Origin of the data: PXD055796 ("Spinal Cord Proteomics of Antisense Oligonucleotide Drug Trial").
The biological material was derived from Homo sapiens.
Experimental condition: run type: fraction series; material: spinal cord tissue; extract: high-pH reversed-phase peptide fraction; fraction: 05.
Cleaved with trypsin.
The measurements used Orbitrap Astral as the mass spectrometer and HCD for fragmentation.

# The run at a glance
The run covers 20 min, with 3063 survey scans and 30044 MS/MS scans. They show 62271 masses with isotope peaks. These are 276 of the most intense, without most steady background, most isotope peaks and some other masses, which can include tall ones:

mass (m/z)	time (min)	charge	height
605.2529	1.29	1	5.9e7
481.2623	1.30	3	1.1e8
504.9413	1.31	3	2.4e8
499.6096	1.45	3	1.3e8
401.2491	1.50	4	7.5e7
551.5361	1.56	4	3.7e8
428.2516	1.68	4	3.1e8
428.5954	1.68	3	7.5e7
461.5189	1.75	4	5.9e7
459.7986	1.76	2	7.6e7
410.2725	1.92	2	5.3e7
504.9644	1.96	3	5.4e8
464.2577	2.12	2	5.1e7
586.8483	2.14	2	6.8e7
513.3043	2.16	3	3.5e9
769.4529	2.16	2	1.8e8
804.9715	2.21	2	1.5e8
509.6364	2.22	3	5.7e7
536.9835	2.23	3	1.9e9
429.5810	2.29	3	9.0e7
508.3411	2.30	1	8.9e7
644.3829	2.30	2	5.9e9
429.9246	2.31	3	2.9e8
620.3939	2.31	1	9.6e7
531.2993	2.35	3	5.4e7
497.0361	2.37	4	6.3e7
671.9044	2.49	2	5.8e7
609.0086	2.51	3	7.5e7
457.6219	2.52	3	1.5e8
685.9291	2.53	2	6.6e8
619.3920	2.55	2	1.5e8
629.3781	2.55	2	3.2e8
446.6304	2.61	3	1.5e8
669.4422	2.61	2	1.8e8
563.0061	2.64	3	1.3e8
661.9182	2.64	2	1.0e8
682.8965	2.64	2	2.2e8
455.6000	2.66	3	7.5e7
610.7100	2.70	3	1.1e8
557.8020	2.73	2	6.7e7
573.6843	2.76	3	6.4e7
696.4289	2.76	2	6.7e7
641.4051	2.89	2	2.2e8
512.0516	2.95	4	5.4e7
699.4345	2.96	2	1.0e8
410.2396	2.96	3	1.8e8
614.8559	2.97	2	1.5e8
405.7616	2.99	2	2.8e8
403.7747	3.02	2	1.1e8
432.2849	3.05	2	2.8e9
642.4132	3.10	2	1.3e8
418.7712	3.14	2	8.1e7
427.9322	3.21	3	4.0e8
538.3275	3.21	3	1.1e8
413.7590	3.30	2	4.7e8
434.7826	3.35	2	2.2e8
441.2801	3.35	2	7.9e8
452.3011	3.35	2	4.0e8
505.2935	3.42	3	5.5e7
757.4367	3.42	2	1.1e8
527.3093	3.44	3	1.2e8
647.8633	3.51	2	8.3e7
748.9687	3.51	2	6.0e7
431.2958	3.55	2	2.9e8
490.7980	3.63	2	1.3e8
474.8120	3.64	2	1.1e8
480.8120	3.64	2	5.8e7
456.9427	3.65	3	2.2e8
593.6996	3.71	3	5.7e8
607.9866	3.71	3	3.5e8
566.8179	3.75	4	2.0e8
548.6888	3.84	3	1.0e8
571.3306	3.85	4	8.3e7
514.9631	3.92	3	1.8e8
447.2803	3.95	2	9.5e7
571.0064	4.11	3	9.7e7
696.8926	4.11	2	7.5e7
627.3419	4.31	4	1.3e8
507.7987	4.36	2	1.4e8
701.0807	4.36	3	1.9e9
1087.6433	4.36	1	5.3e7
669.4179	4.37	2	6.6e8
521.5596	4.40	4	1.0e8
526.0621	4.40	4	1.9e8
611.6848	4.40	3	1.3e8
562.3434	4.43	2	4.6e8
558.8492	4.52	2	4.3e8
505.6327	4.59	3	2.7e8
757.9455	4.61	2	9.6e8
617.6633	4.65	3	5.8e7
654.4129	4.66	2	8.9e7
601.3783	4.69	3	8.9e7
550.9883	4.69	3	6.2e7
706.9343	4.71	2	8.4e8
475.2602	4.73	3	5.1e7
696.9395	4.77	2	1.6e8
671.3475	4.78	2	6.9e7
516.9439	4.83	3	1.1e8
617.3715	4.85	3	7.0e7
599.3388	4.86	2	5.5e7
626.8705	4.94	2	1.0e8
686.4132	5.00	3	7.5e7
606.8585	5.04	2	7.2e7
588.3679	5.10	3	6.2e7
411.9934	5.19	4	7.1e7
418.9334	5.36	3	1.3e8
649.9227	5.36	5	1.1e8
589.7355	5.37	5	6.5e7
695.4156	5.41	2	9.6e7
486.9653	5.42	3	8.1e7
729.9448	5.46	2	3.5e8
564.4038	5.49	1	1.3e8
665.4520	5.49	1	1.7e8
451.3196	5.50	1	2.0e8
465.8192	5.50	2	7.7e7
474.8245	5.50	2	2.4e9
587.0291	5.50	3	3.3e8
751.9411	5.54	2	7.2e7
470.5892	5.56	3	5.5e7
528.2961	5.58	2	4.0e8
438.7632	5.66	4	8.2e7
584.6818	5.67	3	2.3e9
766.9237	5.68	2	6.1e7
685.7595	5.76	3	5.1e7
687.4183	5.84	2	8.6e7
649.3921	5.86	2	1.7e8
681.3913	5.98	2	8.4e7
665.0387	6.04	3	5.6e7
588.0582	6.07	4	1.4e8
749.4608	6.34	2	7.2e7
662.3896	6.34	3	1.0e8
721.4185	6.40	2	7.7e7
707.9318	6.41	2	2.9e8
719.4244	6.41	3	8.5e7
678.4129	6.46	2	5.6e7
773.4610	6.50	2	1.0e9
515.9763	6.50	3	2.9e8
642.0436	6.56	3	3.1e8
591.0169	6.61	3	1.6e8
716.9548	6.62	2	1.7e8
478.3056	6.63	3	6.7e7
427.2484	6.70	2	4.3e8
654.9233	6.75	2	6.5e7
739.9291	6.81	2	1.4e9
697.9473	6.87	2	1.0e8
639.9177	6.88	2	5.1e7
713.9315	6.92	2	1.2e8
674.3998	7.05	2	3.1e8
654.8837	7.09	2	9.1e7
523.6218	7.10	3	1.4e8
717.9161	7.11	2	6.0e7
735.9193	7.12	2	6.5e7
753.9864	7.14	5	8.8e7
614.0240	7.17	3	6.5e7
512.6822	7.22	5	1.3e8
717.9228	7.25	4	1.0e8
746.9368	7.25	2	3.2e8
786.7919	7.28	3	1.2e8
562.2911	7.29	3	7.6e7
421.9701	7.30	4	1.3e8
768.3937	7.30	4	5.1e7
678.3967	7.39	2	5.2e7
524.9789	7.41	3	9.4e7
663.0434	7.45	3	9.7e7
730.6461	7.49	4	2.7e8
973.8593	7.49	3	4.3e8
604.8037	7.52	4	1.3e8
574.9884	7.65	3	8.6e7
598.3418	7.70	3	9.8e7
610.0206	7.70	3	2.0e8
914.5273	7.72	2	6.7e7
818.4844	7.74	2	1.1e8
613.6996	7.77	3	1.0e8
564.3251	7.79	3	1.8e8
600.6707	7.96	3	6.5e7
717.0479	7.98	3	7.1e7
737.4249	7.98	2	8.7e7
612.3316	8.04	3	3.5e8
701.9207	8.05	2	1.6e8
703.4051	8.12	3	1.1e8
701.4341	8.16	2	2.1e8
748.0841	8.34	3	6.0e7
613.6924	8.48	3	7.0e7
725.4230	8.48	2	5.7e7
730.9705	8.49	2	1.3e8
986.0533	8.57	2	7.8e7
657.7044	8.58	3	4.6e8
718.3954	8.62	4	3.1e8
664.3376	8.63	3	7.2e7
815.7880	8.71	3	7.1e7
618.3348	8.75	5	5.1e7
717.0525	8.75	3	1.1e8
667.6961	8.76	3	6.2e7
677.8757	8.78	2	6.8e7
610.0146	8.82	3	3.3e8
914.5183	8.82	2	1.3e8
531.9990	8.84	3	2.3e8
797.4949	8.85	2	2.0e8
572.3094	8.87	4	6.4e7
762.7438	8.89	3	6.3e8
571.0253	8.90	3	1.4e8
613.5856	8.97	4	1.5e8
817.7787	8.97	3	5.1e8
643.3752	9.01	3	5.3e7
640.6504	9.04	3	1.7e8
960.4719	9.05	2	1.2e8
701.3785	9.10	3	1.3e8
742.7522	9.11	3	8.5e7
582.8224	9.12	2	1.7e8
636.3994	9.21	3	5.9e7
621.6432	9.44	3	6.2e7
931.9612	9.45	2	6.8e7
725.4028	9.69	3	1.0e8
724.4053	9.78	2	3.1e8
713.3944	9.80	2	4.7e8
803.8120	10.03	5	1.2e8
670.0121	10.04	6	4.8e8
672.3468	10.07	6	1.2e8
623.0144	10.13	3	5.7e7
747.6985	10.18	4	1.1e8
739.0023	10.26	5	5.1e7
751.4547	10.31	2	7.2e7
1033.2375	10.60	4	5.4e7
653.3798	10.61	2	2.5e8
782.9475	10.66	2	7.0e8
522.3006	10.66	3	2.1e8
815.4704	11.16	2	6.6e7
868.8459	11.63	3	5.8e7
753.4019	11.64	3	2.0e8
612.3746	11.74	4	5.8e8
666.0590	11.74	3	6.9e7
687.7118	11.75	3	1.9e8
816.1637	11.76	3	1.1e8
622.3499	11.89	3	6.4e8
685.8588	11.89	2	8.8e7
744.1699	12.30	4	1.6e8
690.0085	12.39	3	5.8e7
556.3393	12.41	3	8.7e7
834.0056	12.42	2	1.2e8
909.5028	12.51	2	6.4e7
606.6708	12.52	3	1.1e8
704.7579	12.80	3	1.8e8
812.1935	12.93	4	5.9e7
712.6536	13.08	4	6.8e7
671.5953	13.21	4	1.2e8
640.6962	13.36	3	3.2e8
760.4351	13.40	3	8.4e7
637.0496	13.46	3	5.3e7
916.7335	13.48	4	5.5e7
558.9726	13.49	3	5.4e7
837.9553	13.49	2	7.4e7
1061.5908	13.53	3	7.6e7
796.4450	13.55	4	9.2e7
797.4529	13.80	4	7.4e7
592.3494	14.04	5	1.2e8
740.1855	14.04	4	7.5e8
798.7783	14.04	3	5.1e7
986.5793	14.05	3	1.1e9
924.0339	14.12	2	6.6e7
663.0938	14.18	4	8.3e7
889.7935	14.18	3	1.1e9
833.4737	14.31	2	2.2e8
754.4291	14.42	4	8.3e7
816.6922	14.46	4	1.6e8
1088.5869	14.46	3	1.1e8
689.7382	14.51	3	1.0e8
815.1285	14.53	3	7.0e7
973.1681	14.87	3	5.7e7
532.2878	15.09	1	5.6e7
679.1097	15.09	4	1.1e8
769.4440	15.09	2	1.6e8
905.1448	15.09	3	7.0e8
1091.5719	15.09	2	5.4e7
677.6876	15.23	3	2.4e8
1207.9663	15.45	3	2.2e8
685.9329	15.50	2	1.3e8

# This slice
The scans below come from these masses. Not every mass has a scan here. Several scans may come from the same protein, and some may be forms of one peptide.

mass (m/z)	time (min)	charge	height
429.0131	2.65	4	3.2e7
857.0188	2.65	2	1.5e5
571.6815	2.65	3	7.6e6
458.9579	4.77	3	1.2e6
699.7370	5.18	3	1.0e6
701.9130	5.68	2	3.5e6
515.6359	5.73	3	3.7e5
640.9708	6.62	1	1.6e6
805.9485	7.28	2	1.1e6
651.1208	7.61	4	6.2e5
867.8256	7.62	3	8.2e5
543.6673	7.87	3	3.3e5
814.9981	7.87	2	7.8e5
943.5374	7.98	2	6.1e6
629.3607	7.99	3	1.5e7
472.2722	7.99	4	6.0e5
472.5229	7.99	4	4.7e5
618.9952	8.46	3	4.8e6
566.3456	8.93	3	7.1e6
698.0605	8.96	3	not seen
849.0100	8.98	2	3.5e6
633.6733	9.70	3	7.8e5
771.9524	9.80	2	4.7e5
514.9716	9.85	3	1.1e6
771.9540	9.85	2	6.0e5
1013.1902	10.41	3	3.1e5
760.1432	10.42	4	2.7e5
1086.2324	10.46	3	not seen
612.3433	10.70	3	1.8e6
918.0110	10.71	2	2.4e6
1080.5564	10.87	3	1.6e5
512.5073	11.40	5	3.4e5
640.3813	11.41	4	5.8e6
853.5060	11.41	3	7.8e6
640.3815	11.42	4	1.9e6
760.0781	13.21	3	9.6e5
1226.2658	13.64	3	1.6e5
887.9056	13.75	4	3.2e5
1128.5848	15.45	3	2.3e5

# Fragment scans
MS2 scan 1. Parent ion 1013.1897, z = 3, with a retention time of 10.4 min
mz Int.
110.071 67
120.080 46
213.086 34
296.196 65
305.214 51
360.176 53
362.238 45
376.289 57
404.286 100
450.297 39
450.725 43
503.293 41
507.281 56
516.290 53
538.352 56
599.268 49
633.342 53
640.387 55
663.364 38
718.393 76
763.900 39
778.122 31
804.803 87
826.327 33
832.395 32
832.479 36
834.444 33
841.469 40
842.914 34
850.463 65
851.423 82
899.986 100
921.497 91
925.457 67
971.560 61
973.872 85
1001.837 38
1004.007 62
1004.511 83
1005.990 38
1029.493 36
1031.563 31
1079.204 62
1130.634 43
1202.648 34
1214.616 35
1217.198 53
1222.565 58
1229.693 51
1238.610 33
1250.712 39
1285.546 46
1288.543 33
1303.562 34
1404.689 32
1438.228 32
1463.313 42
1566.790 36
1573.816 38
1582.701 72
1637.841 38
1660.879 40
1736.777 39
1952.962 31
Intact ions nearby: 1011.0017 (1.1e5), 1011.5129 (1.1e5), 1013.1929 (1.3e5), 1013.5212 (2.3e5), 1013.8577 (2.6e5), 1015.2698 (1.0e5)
Fragment matches: 925.457 (y5), 1004.007 (y14²⁺), 404.286 (b1), 1031.563 (b7), 1130.634 (b8), 1229.693 (b9), 899.986 (b14²⁺), 1222.565 (y7-NH3), 1573.816 (b12-NH3), 376.289 (a1), 296.196 (int PVV), 110.071 (H immonium), 120.080 (F immonium), 305.214 (tag ion), 1004.511 (y14²⁺ isotope)
Candidate: (tmtpro)-VVNSETPVVVDFHAQWC(cam)GPC(cam)K(tmtpro)
How sure: good
Source protein: Thioredoxin, mitochondrial (TXN2, Q99757)

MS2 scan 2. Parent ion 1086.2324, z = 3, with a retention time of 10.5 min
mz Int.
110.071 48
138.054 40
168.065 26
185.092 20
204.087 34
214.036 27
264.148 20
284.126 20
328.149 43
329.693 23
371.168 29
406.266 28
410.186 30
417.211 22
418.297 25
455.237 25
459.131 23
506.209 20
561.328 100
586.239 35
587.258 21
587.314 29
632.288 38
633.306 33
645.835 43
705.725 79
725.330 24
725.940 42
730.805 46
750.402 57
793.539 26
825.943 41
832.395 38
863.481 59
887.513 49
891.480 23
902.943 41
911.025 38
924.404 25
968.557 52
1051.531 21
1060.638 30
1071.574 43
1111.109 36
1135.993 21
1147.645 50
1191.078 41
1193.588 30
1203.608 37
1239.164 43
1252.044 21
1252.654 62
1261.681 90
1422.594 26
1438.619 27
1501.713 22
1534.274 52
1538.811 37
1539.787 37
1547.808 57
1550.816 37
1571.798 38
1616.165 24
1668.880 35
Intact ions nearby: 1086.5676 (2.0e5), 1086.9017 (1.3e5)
Fragment matches: 750.402 (y6), 863.481 (y7), 1252.654 (y11), 1571.798 (y14), 1668.880 (y15), 561.328 (b2), 1147.645 (b7), 1261.681 (b8), 328.149 (int PET), 417.211 (int PGYV), 587.314 (int PTQFI), 110.071 (H immonium)
Candidate: (tmtpro)-QQPTQFINPETPGYVGFANLPNQVHR
How sure: good
Source protein: Septin-2 (SEPTIN2, Q15019)

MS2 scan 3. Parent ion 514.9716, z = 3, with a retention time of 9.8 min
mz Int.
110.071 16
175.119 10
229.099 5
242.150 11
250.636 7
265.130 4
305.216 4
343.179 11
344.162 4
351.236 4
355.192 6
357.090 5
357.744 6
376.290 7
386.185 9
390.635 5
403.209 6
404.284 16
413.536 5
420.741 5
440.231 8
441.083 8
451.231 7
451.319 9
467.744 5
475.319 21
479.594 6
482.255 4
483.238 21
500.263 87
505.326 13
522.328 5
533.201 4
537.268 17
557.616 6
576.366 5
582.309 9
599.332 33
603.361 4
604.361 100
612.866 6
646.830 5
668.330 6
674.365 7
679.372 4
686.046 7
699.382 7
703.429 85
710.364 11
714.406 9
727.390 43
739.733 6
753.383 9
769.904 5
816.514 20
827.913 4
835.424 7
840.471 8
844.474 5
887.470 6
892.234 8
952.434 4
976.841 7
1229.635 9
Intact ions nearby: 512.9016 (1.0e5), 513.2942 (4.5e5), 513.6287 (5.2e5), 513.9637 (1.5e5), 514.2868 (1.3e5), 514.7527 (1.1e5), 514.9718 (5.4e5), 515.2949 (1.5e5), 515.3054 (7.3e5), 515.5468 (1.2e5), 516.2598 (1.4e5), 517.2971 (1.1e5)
Fragment matches: 175.119 (y1), 403.209 (y3), 500.263 (y4), 250.636 (y4²⁺), 599.332 (y5), 727.390 (y6), 840.471 (y7), 420.741 (y7²⁺), 404.284 (b1), 475.319 (b2), 604.361 (b3), 703.429 (b4), 816.514 (b5), 386.185 (y3-NH3), 482.255 (y4-H2O), 483.238 (y4-NH3), 582.309 (y5-NH3), 710.364 (y6-NH3), 376.290 (a1), 576.366 (a3), 229.099 (int PM), 242.150 (int LQ), 305.216 (tag ion)
Candidate: (tmtpro)-VAEVLQVPPMR
How sure: firm
Source protein: NADH dehydrogenase [ubiquinone] flavoprotein 2, mitochondrial (NDUFV2, P19404)

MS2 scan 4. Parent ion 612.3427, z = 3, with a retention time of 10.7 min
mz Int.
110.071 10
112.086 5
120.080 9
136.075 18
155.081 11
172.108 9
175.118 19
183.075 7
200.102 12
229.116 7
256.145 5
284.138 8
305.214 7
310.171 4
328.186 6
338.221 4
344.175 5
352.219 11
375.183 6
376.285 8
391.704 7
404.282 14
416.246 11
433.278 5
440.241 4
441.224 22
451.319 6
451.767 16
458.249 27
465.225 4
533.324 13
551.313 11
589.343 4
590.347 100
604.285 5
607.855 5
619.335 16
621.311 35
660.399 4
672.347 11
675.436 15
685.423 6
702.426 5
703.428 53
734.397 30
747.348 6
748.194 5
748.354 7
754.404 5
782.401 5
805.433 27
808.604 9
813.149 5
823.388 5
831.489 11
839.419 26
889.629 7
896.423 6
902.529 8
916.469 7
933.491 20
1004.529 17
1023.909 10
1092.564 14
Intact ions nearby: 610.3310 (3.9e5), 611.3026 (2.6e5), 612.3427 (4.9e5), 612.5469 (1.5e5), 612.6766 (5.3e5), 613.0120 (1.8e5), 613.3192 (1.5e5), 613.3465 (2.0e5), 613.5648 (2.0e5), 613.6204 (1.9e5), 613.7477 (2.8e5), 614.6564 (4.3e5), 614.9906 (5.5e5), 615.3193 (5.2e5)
Fragment matches: 175.118 (y1), 458.249 (y3), 621.311 (y4), 734.397 (y5), 805.433 (y6), 933.491 (y7), 1004.529 (y8), 404.282 (b1), 533.324 (b2), 590.347 (b3), 703.428 (b4), 831.489 (b5), 902.529 (b6), 440.241 (y3-H2O), 441.224 (y3-NH3), 604.285 (y4-NH3), 916.469 (y7-NH3), 685.423 (b4-H2O), 376.285 (a1), 675.436 (a4), 172.108 (int QA-CO), 200.102 (int QA), 256.145 (int PW-CO), 284.138 (int PW), 112.086 (R-NH3 immonium), 136.075 (Y immonium), 305.214 (tag ion)
Candidate: (tmtpro)-VEGLQAQALYPWR
How sure: firm
Source protein: Intersectin-1 (ITSN1, Q15811)

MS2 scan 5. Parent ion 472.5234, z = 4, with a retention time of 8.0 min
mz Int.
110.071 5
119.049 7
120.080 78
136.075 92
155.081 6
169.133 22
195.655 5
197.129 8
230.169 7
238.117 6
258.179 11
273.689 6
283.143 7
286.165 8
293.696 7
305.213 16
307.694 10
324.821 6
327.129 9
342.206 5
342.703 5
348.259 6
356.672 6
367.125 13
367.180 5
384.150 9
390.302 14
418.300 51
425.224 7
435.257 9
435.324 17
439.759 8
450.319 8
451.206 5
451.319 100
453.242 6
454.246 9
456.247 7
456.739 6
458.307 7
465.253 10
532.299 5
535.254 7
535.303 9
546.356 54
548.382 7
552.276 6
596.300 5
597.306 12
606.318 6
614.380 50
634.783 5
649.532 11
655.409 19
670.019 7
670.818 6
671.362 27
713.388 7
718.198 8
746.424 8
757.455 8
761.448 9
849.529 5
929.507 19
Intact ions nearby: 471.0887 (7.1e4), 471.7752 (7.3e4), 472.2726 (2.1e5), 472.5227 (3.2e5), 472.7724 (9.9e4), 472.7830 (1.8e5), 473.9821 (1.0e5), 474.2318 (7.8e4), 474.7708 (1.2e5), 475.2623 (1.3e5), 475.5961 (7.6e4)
Fragment matches: 451.319 (y1), 614.380 (y2), 307.694 (y2²⁺), 761.448 (y3), 418.300 (b1), 546.356 (b2), 757.455 (b4), 929.507 (b6), 390.302 (a1), 155.081 (int GP), 169.133 (int PV-CO), 197.129 (int PV), 327.129 (int PND), 384.150 (int PNDG), 120.080 (F immonium), 136.075 (Y immonium), 305.213 (tag ion)
Candidate: (tmtpro)-IQPNDGPVFYK(tmtpro) selected as M+1
How sure: firm
Source protein: CB1 cannabinoid receptor-interacting protein 1 (CNRIP1, Q96F85)

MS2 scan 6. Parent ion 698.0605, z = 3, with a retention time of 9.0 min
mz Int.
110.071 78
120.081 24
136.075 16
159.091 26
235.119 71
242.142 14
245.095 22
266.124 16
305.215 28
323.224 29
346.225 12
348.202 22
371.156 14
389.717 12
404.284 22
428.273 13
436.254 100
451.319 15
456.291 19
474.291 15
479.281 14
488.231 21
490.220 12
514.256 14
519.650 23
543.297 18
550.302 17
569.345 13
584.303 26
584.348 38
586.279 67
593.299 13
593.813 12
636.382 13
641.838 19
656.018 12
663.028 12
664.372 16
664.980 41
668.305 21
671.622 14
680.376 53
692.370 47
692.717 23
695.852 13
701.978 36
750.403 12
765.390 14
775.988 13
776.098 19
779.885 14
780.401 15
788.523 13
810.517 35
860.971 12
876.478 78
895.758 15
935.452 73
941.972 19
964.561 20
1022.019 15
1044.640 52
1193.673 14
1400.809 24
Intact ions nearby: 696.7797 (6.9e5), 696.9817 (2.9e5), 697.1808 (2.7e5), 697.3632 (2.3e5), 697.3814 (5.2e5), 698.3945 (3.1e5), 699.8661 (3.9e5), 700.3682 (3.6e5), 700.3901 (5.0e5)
Fragment matches: 456.291 (y4), 584.348 (y5), 810.517 (y7), 474.291 (y8²⁺), 1044.640 (y9), 636.382 (y12²⁺), 1400.809 (y13), 593.299 (b2), 692.370 (b3), 935.452 (b6), 641.838 (b9²⁺), 664.372 (a3), 348.202 (int LPH), 110.071 (H immonium), 305.215 (tag ion)
Candidate: (tmtpro)-C(cam)QVEGGLPHILQLPAR
How sure: firm
Source protein: Isoform 2 of F-box only protein 44 (FBXO44, Q9H4M3-2)

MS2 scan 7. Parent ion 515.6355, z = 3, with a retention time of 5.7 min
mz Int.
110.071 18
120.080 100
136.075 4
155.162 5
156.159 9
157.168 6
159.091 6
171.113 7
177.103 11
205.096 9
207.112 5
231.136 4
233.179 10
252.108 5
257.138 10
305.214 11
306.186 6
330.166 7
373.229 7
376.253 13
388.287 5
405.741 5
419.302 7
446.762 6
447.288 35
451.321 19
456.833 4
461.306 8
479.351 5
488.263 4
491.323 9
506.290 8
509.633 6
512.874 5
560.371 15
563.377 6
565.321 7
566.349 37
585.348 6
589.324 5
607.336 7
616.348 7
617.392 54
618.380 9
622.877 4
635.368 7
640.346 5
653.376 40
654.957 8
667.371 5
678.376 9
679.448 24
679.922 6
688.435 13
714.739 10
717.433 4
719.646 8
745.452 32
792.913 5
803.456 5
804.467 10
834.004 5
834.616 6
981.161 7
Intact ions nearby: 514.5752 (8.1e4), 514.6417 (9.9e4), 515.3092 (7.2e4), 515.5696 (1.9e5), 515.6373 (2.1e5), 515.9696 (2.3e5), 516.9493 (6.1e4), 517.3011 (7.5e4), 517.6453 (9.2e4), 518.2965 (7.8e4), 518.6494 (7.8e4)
Fragment matches: 451.321 (y1), 566.349 (y2), 653.376 (y3), 376.253 (b1), 447.288 (b2), 560.371 (b3), 617.392 (b4), 688.435 (b5), 745.452 (b6), 635.368 (y3-H2O), 419.302 (a2), 509.633 (precursor-H2O³⁺), 171.113 (int LG), 177.103 (int GF-CO), 205.096 (int GF), 120.080 (F immonium), 305.214 (tag ion)
Candidate: (tmtpro)-AALGAGFSDK(tmtpro)
How sure: firm
Source protein: Trifunctional enzyme subunit beta, mitochondrial (HADHB, P55084)

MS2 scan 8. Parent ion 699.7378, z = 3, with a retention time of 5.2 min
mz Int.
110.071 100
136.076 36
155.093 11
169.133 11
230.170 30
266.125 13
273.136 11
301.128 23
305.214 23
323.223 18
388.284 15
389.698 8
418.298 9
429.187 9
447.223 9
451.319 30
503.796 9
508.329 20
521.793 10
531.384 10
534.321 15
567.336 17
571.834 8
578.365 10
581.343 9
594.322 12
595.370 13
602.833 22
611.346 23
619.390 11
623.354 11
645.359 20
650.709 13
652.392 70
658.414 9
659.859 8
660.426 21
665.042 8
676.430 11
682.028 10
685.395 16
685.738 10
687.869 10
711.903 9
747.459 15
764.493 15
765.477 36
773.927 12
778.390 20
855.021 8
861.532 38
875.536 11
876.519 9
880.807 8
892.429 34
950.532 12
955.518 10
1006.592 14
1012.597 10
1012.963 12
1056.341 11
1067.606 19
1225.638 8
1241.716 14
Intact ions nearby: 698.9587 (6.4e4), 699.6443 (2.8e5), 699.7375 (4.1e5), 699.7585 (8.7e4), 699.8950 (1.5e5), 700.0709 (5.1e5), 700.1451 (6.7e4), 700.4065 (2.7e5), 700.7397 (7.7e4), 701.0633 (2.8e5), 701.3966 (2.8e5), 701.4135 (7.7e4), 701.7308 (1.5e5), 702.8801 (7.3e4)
Fragment matches: 451.319 (y1), 595.370 (y3), 652.392 (y4), 765.477 (y5), 418.298 (b1), 531.384 (b2), 660.426 (b3), 747.459 (b4), 1067.606 (b6), 602.833 (b7²⁺), 875.536 (y6-H2O), 876.519 (y6-NH3), 1012.597 (y7-H2O), 594.322 (b7-NH3²⁺), 429.187 (int YHQ), 110.071 (H immonium), 136.076 (Y immonium), 305.214 (tag ion)
Candidate: (tmtpro)-LLESR(cit)YHQIGSGK(tmtpro)
How sure: good
Source protein: Heterogeneous nuclear ribonucleoprotein D-like (HNRNPDL, O14979)

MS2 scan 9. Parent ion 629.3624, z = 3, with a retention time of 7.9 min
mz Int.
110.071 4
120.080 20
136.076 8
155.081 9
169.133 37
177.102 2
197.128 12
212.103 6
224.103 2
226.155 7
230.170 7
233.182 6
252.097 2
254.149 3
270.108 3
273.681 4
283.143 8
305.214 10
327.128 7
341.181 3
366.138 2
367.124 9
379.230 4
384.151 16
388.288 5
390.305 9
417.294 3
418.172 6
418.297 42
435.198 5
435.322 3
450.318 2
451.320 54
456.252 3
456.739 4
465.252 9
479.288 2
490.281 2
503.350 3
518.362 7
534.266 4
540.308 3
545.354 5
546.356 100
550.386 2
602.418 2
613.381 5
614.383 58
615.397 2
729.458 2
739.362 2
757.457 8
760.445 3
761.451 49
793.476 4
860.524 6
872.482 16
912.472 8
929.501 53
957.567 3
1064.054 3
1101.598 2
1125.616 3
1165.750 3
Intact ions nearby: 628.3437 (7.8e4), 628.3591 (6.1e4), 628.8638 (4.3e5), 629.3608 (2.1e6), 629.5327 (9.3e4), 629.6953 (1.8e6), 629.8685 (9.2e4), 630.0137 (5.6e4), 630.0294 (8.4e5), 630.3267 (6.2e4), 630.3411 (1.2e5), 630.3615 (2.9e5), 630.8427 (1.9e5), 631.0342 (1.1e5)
Fragment matches: 451.320 (y1), 614.383 (y2), 761.451 (y3), 860.524 (y4), 957.567 (y5), 479.288 (y5²⁺), 418.297 (b1), 546.356 (b2), 757.457 (b4), 872.482 (b5), 929.501 (b6), 1125.616 (b8), 912.472 (b6-NH3), 390.305 (a1), 518.362 (a2), 729.458 (a4), 155.081 (int GP), 169.133 (int PV-CO), 197.128 (int PV), 212.103 (int PN), 254.149 (int GPV), 270.108 (int DGP), 327.128 (int PND), 384.151 (int PNDG), 120.080 (F immonium), 136.076 (Y immonium), 305.214 (tag ion)
Candidate: (tmtpro)-IQPNDGPVFYK(tmtpro)
How sure: firm
Source protein: CB1 cannabinoid receptor-interacting protein 1 (CNRIP1, Q96F85)

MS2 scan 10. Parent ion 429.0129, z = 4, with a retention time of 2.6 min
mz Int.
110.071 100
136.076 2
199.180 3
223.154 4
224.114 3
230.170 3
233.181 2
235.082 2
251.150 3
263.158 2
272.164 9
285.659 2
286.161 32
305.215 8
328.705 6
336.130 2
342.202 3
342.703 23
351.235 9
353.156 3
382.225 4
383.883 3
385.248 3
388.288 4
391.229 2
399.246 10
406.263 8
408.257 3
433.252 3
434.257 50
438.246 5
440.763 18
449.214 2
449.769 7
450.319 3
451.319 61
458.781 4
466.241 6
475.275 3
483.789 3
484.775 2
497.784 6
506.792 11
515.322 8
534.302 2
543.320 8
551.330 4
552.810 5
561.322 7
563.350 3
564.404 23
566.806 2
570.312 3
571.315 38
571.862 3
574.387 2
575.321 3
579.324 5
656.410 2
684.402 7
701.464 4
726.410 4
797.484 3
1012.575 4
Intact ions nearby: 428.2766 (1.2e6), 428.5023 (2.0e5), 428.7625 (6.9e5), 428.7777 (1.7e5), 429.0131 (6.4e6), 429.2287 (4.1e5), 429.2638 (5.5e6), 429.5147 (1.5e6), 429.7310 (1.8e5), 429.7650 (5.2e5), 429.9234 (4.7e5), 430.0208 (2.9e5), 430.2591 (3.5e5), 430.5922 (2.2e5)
Fragment matches: 451.319 (y1), 564.404 (y2), 701.464 (y3), 351.235 (y3²⁺), 408.257 (y4²⁺), 458.781 (y5²⁺), 515.322 (y6²⁺), 571.862 (y7²⁺), 434.257 (b1), 571.315 (b2), 286.161 (b2²⁺), 684.402 (b3), 342.703 (b3²⁺), 797.484 (b4), 399.246 (b4²⁺), 449.769 (b5²⁺), 1012.575 (b6), 506.792 (b6²⁺), 575.321 (b7²⁺), 383.883 (b7³⁺), 563.350 (y7-NH3²⁺), 440.763 (b5-H2O²⁺), 497.784 (b6-H2O²⁺), 566.806 (b7-NH3²⁺), 406.263 (a1), 543.320 (a2), 656.410 (a3), 223.154 (int HL-CO), 251.150 (int HL), 353.156 (int TNH), 466.241 (int LTNH), 110.071 (H immonium), 305.215 (tag ion)
Candidate: (tmtpro)-EHLLTNHLK(tmtpro)
How sure: firm
Source protein: RNA-binding protein RO60 (RO60, P10155)

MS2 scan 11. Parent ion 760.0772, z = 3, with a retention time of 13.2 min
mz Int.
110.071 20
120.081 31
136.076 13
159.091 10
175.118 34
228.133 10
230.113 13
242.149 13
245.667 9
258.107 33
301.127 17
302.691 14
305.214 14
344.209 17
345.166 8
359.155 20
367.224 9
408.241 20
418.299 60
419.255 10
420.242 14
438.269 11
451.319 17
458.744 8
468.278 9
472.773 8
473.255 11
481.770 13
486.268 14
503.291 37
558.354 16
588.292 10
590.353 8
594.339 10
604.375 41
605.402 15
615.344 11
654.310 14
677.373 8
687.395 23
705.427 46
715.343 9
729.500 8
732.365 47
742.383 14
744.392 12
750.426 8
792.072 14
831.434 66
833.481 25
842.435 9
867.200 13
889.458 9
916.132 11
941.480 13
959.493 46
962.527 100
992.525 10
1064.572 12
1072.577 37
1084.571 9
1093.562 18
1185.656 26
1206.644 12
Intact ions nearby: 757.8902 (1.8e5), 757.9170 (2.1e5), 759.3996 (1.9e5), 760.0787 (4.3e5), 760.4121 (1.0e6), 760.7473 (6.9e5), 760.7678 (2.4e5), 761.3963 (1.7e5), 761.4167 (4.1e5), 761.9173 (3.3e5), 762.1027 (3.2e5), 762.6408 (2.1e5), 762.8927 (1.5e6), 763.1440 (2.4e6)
Fragment matches: 175.118 (y1), 503.291 (y4), 732.365 (y6), 831.434 (y7), 959.493 (y8), 1072.577 (y9), 1185.656 (y10), 418.299 (b1), 604.375 (b2), 705.427 (b3), 833.481 (b4), 962.527 (b5), 1093.562 (b6), 1206.644 (b7), 486.268 (y4-NH3), 715.343 (y6-NH3), 941.480 (y8-H2O), 228.133 (int QV), 230.113 (int TQ), 242.149 (int LQ), 258.107 (int QE), 359.155 (int TQE), 159.091 (W immonium), 305.214 (tag ion)
Candidate: (tmtpro)-IWTQEMLLQVNDQSLR
How sure: firm
Source protein: Epidermal growth factor receptor kinase substrate 8-like protein 2 (EPS8L2, Q9H6S3)

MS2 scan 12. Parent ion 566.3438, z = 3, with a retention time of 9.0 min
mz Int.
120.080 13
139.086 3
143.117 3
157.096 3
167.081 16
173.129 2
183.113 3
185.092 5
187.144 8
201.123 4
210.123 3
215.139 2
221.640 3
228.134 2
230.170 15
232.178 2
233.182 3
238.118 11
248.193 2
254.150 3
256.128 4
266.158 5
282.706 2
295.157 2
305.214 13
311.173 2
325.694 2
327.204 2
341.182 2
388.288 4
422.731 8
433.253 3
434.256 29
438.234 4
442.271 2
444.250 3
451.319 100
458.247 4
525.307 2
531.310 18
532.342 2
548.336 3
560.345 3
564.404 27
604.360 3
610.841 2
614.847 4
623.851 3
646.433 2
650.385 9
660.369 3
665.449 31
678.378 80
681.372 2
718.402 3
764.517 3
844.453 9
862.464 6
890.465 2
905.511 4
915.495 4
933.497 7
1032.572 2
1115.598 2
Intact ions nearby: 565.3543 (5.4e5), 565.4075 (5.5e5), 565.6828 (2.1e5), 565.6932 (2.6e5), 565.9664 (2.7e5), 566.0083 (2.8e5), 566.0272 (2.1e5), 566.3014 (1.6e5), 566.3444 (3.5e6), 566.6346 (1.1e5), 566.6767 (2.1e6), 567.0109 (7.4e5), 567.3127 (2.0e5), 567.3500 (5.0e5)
Fragment matches: 451.319 (y1), 564.404 (y2), 282.706 (y2²⁺), 665.449 (y3), 764.517 (y4), 434.256 (b1), 531.310 (b2), 678.378 (b3), 862.464 (b5), 933.497 (b6), 1032.572 (b7), 660.369 (b3-H2O), 844.453 (b5-H2O), 915.495 (b6-H2O), 1115.598 (b8-H2O), 650.385 (a3), 560.345 (precursor-H2O³⁺), 157.096 (int PS-CO), 167.081 (int PS-H2O), 173.129 (int VT-CO), 183.113 (int VT-H2O), 185.092 (int PS), 187.144 (int TI-CO), 201.123 (int VT), 215.139 (int TI), 238.118 (int PSA-H2O), 256.128 (int PSA), 120.080 (F immonium), 305.214 (tag ion)
Candidate: (tmtpro)-EPFPSAVTIK(tmtpro)
How sure: firm
Source protein: Voltage-dependent calcium channel subunit alpha-2/delta-1 (CACNA2D1, P54289)

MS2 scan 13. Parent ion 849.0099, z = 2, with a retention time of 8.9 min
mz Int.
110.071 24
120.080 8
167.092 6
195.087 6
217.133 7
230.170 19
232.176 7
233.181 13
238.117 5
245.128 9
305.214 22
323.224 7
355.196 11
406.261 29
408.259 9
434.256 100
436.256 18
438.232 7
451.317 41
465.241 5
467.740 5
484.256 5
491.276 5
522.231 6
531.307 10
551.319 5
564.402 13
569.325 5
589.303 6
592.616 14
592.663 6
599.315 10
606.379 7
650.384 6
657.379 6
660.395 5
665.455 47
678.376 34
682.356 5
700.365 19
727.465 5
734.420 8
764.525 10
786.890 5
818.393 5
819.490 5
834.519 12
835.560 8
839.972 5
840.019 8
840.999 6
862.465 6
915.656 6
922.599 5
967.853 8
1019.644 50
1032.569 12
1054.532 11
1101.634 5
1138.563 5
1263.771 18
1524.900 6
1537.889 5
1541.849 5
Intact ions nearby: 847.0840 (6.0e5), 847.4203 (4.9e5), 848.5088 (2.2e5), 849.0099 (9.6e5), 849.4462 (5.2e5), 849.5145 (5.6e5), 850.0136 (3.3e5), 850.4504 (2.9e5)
Same neutral mass as scan 12, at another charge and at about the same time. Recurring here: that scan's b2, b3, b5, b7, y1, y2, y3 and y4.
Fragment matches: 451.317 (y1), 564.402 (y2), 665.455 (y3), 764.525 (y4), 835.560 (y5), 922.599 (y6), 1019.644 (y7), 1263.771 (y9), 434.256 (b1), 531.307 (b2), 678.376 (b3), 862.465 (b5), 1032.569 (b7), 406.261 (a1), 650.384 (a3), 840.019 (precursor-H2O²⁺), 217.133 (int PF-CO), 245.128 (int PF), 355.196 (int PSAV), 599.315 (int PFPSAV), 120.080 (F immonium), 305.214 (tag ion)
Candidate: (tmtpro)-EPFPSAVTIK(tmtpro)
How sure: firm
Source protein: Voltage-dependent calcium channel subunit alpha-2/delta-1 (CACNA2D1, P54289)

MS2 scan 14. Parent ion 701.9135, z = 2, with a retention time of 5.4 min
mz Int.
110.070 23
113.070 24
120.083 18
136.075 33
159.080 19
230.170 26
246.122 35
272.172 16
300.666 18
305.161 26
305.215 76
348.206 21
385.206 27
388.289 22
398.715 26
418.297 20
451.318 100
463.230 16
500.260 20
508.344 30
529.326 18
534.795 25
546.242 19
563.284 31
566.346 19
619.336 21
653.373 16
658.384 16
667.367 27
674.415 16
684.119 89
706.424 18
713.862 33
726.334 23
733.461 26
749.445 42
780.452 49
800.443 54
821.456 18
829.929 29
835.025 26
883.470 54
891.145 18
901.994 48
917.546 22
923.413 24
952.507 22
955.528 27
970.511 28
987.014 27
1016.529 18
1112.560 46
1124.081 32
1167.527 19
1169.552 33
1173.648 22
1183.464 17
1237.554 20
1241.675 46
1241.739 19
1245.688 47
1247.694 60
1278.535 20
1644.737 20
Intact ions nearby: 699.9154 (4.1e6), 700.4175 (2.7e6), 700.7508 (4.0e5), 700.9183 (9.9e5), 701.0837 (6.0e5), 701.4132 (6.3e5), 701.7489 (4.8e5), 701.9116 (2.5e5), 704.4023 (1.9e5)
Against scan 7, this peptide measures about 142.07 Da lighter. The peaks in common include scan 7's y1, y2 and y3. Moved by the same mass: scan 7's b3 to 418.297 (b1 here).
Fragment matches: 451.318 (y1), 566.346 (y2), 653.373 (y3), 800.443 (y4), 418.297 (b1), 952.507 (b7), 120.083 (F immonium), 305.215 (tag ion)
Candidate: (tmtpro)-LGAGFSDK(tmtpro)
How sure: fair
Source protein: Trifunctional enzyme subunit beta, mitochondrial (HADHB, P55084), if the peptide is right

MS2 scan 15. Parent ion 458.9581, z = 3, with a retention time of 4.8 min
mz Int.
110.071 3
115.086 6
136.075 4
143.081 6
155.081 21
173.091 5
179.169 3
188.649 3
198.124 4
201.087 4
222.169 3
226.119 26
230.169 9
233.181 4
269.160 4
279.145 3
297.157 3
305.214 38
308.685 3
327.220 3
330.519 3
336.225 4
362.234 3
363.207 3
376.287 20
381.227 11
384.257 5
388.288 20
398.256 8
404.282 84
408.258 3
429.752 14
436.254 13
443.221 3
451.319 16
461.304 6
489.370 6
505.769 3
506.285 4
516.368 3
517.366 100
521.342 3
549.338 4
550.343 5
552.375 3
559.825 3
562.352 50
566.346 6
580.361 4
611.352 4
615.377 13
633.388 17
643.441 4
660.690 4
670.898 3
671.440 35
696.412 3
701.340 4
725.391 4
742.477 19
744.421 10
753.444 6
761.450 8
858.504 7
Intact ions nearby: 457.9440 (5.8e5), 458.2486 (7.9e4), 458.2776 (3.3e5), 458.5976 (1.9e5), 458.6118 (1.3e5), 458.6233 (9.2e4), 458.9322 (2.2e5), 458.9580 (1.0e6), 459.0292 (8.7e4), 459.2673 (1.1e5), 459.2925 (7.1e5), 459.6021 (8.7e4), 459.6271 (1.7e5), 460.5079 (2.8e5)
Fragment matches: 451.319 (y1), 562.352 (y2), 633.388 (y3), 761.450 (y5), 381.227 (y5²⁺), 858.504 (y6), 429.752 (y6²⁺), 404.282 (b1), 517.366 (b2), 671.440 (b4), 742.477 (b5), 615.377 (y3-H2O), 308.685 (y3-NH3²⁺), 744.421 (y5-NH3), 376.287 (a1), 489.370 (a2), 643.441 (a4), 115.086 (int AA-CO), 143.081 (int AA), 155.081 (int PG), 226.119 (int PGA), 297.157 (int PGAA), 305.214 (tag ion)
Candidate: (tmtpro)-VIPGAAE(-h2o)K(tmtpro)
How sure: good
Source protein: Septin-2 (SEPTIN2, Q15019)

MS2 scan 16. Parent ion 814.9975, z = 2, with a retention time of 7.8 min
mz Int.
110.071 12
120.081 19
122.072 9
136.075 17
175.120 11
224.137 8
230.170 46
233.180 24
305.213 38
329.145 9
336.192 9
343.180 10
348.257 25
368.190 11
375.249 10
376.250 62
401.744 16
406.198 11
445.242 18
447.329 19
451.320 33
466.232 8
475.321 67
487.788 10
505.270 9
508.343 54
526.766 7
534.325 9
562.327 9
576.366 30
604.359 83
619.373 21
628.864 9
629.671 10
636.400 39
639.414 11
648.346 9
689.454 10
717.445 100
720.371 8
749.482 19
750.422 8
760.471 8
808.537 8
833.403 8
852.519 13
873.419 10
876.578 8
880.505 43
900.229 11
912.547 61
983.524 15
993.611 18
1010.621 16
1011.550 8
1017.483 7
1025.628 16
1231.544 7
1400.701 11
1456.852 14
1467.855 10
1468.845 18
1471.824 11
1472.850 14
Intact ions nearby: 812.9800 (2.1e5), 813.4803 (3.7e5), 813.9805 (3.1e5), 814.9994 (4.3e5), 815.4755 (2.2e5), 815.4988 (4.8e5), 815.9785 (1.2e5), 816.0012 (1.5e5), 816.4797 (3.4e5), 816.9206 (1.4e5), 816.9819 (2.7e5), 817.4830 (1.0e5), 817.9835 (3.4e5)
Fragment matches: 451.320 (y1), 508.343 (y2), 636.400 (y3), 749.482 (y4), 375.249 (y4²⁺), 912.547 (y5), 1025.628 (y6), 376.250 (b1), 475.321 (b2), 604.359 (b3), 717.445 (b4), 880.505 (b5), 993.611 (b6), 619.373 (y3-NH3), 348.257 (a1), 447.329 (a2), 576.366 (a3), 689.454 (a4), 852.519 (a5), 406.198 (int EIY), 136.075 (Y immonium), 305.213 (tag ion)
Candidate: (tmtpro)-AVEIYIQGK(tmtpro)
How sure: firm
Source protein: Voltage-dependent calcium channel subunit alpha-2/delta-1 (CACNA2D1, P54289)

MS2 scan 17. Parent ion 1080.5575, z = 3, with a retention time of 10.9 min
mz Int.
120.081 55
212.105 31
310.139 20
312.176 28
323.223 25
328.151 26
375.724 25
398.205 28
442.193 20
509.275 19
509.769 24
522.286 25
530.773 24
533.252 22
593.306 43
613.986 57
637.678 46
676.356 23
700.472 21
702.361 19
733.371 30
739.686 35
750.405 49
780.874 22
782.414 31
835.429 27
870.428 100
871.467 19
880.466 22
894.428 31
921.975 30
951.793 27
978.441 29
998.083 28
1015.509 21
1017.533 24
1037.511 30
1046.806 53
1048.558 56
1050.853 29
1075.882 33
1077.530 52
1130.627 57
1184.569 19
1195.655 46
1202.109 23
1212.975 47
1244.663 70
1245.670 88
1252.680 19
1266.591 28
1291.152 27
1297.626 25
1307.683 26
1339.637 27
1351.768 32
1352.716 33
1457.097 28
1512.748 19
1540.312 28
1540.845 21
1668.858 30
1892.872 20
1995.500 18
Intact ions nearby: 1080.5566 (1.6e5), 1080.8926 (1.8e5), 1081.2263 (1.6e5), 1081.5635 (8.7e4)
Fragment matches: 312.176 (y2), 750.405 (y6), 1048.558 (y9), 1195.655 (y10), 676.356 (y12²⁺), 1017.533 (b6), 1130.627 (b7), 1244.663 (b8), 1668.858 (b12), 522.286 (y4-NH3), 733.371 (y6-NH3), 310.139 (int PTQ(-nh3)), 328.151 (int PET), 442.193 (int NPET), 120.081 (F immonium), 1245.670 (b8 isotope)
Candidate: (tmtpro)-QQPTQ(-nh3)FINPETPGYVGFANLPNQVHR
How sure: speculative
Other contenders: (tmtpro)-Q(-nh3)QPTQFINPETPGYVGFANLPNQVHR, speculative; (tmtpro)-QQ(-nh3)PTQFINPETPGYVGFANLPNQVHR, speculative
Source protein: Septin-2 (SEPTIN2, Q15019), if the peptide is right

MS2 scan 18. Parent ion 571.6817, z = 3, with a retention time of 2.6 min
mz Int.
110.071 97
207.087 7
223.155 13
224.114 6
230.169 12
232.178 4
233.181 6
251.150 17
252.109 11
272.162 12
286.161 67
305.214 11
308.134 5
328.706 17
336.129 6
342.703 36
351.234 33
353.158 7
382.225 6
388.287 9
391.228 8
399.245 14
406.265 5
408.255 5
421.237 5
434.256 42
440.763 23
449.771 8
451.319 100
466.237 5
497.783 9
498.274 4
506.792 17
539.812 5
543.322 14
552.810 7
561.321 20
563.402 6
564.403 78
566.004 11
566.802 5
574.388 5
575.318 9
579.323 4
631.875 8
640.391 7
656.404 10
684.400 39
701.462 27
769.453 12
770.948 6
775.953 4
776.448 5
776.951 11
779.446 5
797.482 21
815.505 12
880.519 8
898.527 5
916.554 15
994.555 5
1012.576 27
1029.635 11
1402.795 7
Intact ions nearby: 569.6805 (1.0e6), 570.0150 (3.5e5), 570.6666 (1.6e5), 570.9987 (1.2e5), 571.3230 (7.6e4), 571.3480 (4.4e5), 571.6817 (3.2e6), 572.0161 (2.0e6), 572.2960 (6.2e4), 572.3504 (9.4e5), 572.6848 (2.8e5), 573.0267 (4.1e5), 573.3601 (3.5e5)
Same neutral mass as scan 10, at another charge and at about the same time. Shared peaks include that scan's b6, b6²⁺, b7²⁺, y1, y2, y3, y3²⁺ and y4²⁺.
Fragment matches: 451.319 (y1), 564.403 (y2), 701.462 (y3), 351.234 (y3²⁺), 815.505 (y4), 408.255 (y4²⁺), 916.554 (y5), 1029.635 (y6), 640.391 (y8²⁺), 434.256 (b1), 286.161 (b2²⁺), 684.400 (b3), 342.703 (b3²⁺), 797.482 (b4), 399.245 (b4²⁺), 898.527 (b5), 449.771 (b5²⁺), 1012.576 (b6), 506.792 (b6²⁺), 575.318 (b7²⁺), 631.875 (y8-NH3²⁺), 880.519 (b5-H2O), 440.763 (b5-H2O²⁺), 994.555 (b6-H2O), 497.783 (b6-H2O²⁺), 498.274 (b6-NH3²⁺), 566.802 (b7-NH3²⁺), 406.265 (a1), 543.322 (a2), 656.404 (a3), 566.004 (precursor-NH3³⁺), 223.155 (int HL-CO), 224.114 (int NH-CO), 251.150 (int HL), 252.109 (int NH), 353.158 (int TNH), 466.237 (int LTNH), 110.071 (H immonium), 305.214 (tag ion)
Candidate: (tmtpro)-EHLLTNHLK(tmtpro)
How sure: firm
Source protein: RNA-binding protein RO60 (RO60, P10155)

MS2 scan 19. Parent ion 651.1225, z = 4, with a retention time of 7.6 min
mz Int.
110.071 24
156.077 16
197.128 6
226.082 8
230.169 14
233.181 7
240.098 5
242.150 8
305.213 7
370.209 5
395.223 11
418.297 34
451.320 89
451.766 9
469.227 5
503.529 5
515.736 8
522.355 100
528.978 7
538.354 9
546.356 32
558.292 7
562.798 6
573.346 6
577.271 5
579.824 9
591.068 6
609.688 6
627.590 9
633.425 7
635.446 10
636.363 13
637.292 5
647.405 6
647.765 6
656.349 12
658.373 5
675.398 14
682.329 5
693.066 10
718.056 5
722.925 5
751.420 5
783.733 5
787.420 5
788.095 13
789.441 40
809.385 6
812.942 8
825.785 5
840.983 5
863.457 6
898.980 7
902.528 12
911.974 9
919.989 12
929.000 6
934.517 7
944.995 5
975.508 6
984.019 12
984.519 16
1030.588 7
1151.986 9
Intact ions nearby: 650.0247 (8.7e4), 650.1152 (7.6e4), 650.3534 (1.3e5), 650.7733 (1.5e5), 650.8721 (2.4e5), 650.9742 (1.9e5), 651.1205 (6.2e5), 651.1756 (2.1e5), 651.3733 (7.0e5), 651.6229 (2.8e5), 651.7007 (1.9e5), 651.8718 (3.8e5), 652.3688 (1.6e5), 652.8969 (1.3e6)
Fragment matches: 451.320 (y1), 522.355 (y2), 635.446 (y3), 418.297 (b1), 546.356 (b2), 675.398 (b3), 789.441 (b4), 902.528 (b5), 1030.588 (b6), 919.989 (b13²⁺), 984.019 (b14²⁺), 658.373 (b3-NH3), 975.508 (b14-NH3²⁺), 647.405 (a3), 242.150 (int LQ), 370.209 (int LQQ), 110.071 (H immonium), 305.213 (tag ion), 984.519 (b14²⁺ isotope)
Candidate: (tmtpro)-LQENLQQLQHSTNQLAK(tmtpro)
How sure: firm
Source protein: Syntaxin-12 (STX12, Q86Y82)

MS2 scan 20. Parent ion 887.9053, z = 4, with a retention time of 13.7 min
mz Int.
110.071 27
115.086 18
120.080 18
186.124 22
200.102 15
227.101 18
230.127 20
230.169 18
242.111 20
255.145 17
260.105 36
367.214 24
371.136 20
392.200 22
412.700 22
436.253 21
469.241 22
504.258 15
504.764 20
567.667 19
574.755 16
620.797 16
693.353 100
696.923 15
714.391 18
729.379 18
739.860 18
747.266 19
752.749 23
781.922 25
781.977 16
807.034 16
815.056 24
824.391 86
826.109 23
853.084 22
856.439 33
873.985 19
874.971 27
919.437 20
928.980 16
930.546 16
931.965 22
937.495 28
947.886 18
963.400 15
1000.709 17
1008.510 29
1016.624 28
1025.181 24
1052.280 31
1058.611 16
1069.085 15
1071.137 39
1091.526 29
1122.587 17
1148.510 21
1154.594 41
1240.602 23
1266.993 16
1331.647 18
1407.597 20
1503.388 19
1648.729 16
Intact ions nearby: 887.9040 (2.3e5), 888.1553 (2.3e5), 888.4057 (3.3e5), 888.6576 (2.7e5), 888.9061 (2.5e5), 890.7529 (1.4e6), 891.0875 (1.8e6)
Fragment matches: 255.145 (y2), 392.200 (y3), 919.437 (y10), 1148.510 (y13), 574.755 (y13²⁺), 1407.597 (y15), 963.400 (y19²⁺), 436.253 (b1), 693.353 (b3), 824.391 (b4), 1008.510 (b6), 110.071 (H immonium)
Candidate: (tmtpro)-MQEMIARMQAQ(deam)MQMQMQGGDGDGGALGHHV
How sure: speculative
Other contenders: (tmtpro)-MQEMIARMQ(deam)AQMQMQMQGGDGDGGALGHHV, speculative; (tmtpro)-MQEMIARMQAQMQ(deam)MQMQGGDGDGGALGHHV, speculative; (tmtpro)-MQEMIARMQAQMQMQ(deam)MQGGDGDGGALGHHV, speculative
Source protein: Septin-2 (SEPTIN2, Q15019), if the peptide is right

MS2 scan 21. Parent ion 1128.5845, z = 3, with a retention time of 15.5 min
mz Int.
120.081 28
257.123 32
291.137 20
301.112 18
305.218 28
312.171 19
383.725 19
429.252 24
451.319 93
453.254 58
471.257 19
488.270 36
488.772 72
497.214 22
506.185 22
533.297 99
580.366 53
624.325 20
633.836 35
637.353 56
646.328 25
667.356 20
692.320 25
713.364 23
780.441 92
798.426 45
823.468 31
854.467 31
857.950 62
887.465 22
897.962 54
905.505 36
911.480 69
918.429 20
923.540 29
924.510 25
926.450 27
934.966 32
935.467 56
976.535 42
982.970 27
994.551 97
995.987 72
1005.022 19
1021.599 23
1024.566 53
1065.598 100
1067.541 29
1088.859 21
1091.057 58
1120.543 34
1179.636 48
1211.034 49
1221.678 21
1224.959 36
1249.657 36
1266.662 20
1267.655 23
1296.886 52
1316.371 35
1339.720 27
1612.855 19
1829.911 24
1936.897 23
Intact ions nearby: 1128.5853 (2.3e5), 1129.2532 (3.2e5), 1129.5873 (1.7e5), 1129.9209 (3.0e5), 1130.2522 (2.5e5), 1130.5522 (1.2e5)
Fragment matches: 451.319 (y1), 580.366 (y2), 780.441 (y4), 911.480 (y5), 1024.566 (y6), 1339.720 (y9), 994.551 (b7), 1065.598 (b8), 1179.636 (b9), 1266.662 (b10), 1829.911 (b15), 905.505 (b6-H2O), 976.535 (b7-H2O), 257.123 (int AAN), 429.252 (int AMLI), 120.081 (F immonium), 1267.655 (b10 isotope)
Candidate: (tmtpro)-PYGTVTAANSSFLTDGASAMLIMAEEK(tmtpro)
How sure: good
Source protein: Trifunctional enzyme subunit beta, mitochondrial (HADHB, P55084)

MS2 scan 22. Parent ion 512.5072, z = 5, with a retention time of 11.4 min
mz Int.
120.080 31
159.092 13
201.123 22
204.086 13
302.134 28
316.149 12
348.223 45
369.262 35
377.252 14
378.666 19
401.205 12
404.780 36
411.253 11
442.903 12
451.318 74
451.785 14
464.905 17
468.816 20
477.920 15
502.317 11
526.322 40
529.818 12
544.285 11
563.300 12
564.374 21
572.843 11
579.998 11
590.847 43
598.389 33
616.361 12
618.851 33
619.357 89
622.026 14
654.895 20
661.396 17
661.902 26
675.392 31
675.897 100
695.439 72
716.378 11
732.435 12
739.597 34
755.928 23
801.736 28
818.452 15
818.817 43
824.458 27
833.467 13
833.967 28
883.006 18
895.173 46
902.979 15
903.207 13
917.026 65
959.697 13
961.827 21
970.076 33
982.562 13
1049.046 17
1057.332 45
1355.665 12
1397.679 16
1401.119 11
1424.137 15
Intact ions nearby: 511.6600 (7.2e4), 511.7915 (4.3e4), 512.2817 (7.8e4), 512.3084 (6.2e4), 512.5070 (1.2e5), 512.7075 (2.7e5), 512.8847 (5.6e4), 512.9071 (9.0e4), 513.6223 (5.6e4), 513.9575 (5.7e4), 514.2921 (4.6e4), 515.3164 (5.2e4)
Fragment matches: 451.318 (y1), 598.389 (y2), 695.439 (y3), 348.223 (y3²⁺), 661.396 (y9²⁺), 369.262 (b1²⁺), 404.780 (b2²⁺), 468.816 (b3²⁺), 526.322 (b4²⁺), 590.847 (b5²⁺), 619.357 (b6²⁺), 675.897 (b7²⁺), 732.435 (b8²⁺), 833.467 (b10²⁺), 883.006 (b11²⁺), 902.979 (y14-NH3²⁺), 824.458 (b10-H2O²⁺), 201.123 (int LS), 302.134 (int SDV), 316.149 (int LSD), 401.205 (int SDVV), 120.080 (F immonium), 661.902 (y9²⁺ isotope)
Candidate: (tmtpro)-K(tmtpro)AQDEGLLSDVVPFK(tmtpro)
How sure: firm
Source protein: Trifunctional enzyme subunit beta, mitochondrial (HADHB, P55084)

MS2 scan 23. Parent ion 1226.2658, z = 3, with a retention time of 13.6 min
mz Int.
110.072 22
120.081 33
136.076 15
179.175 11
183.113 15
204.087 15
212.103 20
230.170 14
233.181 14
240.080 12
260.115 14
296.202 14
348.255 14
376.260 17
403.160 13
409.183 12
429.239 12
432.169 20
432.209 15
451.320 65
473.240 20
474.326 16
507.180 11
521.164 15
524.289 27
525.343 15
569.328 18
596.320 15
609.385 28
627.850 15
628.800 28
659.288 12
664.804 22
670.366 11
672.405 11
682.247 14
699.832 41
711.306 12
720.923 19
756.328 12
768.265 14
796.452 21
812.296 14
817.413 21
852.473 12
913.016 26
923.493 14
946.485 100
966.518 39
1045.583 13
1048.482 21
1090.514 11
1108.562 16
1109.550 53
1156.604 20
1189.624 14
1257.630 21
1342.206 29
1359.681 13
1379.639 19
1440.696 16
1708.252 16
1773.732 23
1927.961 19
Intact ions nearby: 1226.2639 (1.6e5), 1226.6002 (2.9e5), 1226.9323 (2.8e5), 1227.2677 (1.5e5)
Fragment matches: 451.320 (y1), 609.385 (y3), 852.473 (y6), 966.518 (y7), 569.328 (b2), 670.366 (b3), 946.485 (b5), 1109.550 (b6), 120.081 (F immonium), 136.076 (Y immonium)
Candidate: (tmtpro)-YTTFEYPNTISFSC(cam)NTGFYLNGADSAK(tmtpro)
How sure: good
Source protein: Beta-2-glycoprotein 1 (APOH, P02749)

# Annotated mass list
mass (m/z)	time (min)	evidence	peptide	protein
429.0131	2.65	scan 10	(tmtpro)-EHLLTNHLK(tmtpro)	RO60
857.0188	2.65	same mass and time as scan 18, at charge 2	(tmtpro)-EHLLTNHLK(tmtpro)	RO60
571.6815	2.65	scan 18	(tmtpro)-EHLLTNHLK(tmtpro)	RO60
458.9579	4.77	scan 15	(tmtpro)-VIPGAAE(-h2o)K(tmtpro)	SEPTIN2
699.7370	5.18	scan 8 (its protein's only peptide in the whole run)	(tmtpro)-LLESR(cit)YHQIGSGK(tmtpro)	HNRNPDL (rests on one peptide)
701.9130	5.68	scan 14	(tmtpro)-LGAGFSDK(tmtpro) (uncertain)	HADHB, if the peptide is right
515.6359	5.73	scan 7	(tmtpro)-AALGAGFSDK(tmtpro)	HADHB
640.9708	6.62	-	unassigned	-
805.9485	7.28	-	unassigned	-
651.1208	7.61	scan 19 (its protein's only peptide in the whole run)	(tmtpro)-LQENLQQLQHSTNQLAK(tmtpro)	STX12 (rests on one peptide)
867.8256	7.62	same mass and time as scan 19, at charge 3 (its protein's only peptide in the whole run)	(tmtpro)-LQENLQQLQHSTNQLAK(tmtpro)	STX12 (rests on one peptide)
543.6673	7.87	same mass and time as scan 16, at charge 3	(tmtpro)-AVEIYIQGK(tmtpro)	CACNA2D1
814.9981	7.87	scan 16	(tmtpro)-AVEIYIQGK(tmtpro)	CACNA2D1
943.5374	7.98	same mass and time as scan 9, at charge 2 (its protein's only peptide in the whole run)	(tmtpro)-IQPNDGPVFYK(tmtpro)	CNRIP1 (rests on one peptide)
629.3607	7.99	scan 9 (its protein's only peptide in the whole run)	(tmtpro)-IQPNDGPVFYK(tmtpro)	CNRIP1 (rests on one peptide)
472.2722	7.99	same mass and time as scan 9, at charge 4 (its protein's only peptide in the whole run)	(tmtpro)-IQPNDGPVFYK(tmtpro)	CNRIP1 (rests on one peptide)
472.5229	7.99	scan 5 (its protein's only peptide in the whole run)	(tmtpro)-IQPNDGPVFYK(tmtpro) selected as M+1	CNRIP1 (rests on one peptide)
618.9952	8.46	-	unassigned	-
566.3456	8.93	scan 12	(tmtpro)-EPFPSAVTIK(tmtpro)	CACNA2D1
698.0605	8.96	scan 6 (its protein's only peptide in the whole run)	(tmtpro)-C(cam)QVEGGLPHILQLPAR	FBXO44 (rests on one peptide)
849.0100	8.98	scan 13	(tmtpro)-EPFPSAVTIK(tmtpro)	CACNA2D1
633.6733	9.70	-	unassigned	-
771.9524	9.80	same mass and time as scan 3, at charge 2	(tmtpro)-VAEVLQVPPMR	NDUFV2
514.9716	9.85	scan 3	(tmtpro)-VAEVLQVPPMR	NDUFV2
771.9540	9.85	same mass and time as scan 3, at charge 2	(tmtpro)-VAEVLQVPPMR	NDUFV2
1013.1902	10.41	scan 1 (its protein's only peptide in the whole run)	(tmtpro)-VVNSETPVVVDFHAQWC(cam)GPC(cam)K(tmtpro)	TXN2 (rests on one peptide)
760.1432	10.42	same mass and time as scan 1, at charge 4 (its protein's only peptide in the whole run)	(tmtpro)-VVNSETPVVVDFHAQWC(cam)GPC(cam)K(tmtpro)	TXN2 (rests on one peptide)
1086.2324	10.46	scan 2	(tmtpro)-QQPTQFINPETPGYVGFANLPNQVHR	SEPTIN2
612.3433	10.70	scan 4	(tmtpro)-VEGLQAQALYPWR	ITSN1
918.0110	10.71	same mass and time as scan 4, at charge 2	(tmtpro)-VEGLQAQALYPWR	ITSN1
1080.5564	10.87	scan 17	(tmtpro)-QQPTQ(-nh3)FINPETPGYVGFANLPNQVHR (only a guess)	SEPTIN2, if the peptide is right
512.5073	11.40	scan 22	(tmtpro)-K(tmtpro)AQDEGLLSDVVPFK(tmtpro)	HADHB
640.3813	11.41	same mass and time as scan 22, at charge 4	(tmtpro)-K(tmtpro)AQDEGLLSDVVPFK(tmtpro)	HADHB
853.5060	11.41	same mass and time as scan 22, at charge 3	(tmtpro)-K(tmtpro)AQDEGLLSDVVPFK(tmtpro)	HADHB
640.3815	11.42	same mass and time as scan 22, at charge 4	(tmtpro)-K(tmtpro)AQDEGLLSDVVPFK(tmtpro)	HADHB
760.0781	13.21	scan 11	(tmtpro)-IWTQEMLLQVNDQSLR	EPS8L2
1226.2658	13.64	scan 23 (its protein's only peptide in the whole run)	(tmtpro)-YTTFEYPNTISFSC(cam)NTGFYLNGADSAK(tmtpro)	APOH (rests on one peptide)
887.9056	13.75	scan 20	(tmtpro)-MQEMIARMQAQ(deam)MQMQMQGGDGDGGALGHHV (only a guess)	SEPTIN2, if the peptide is right
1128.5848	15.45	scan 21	(tmtpro)-PYGTVTAANSSFLTDGASAMLIMAEEK(tmtpro)	HADHB

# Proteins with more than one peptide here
- Scans 2 and 15: 2 peptides of Septin-2 (SEPTIN2, Q15019). These scans cover residues 4-29 and 67-74 of its 361 residues. Scans 17 and 20 may belong here too.
- Scans 7, 21 and 22: 3 peptides of Trifunctional enzyme subunit beta, mitochondrial (HADHB, P55084). These scans cover residues 119-128, 254-268 and 299-325 of its 474 residues. Scan 14 may belong here too.
- Scans 12, 13 and 16: 2 peptides of Voltage-dependent calcium channel subunit alpha-2/delta-1 (CACNA2D1, P54289). These scans cover residues 25-34 and 797-805 of its 1103 residues.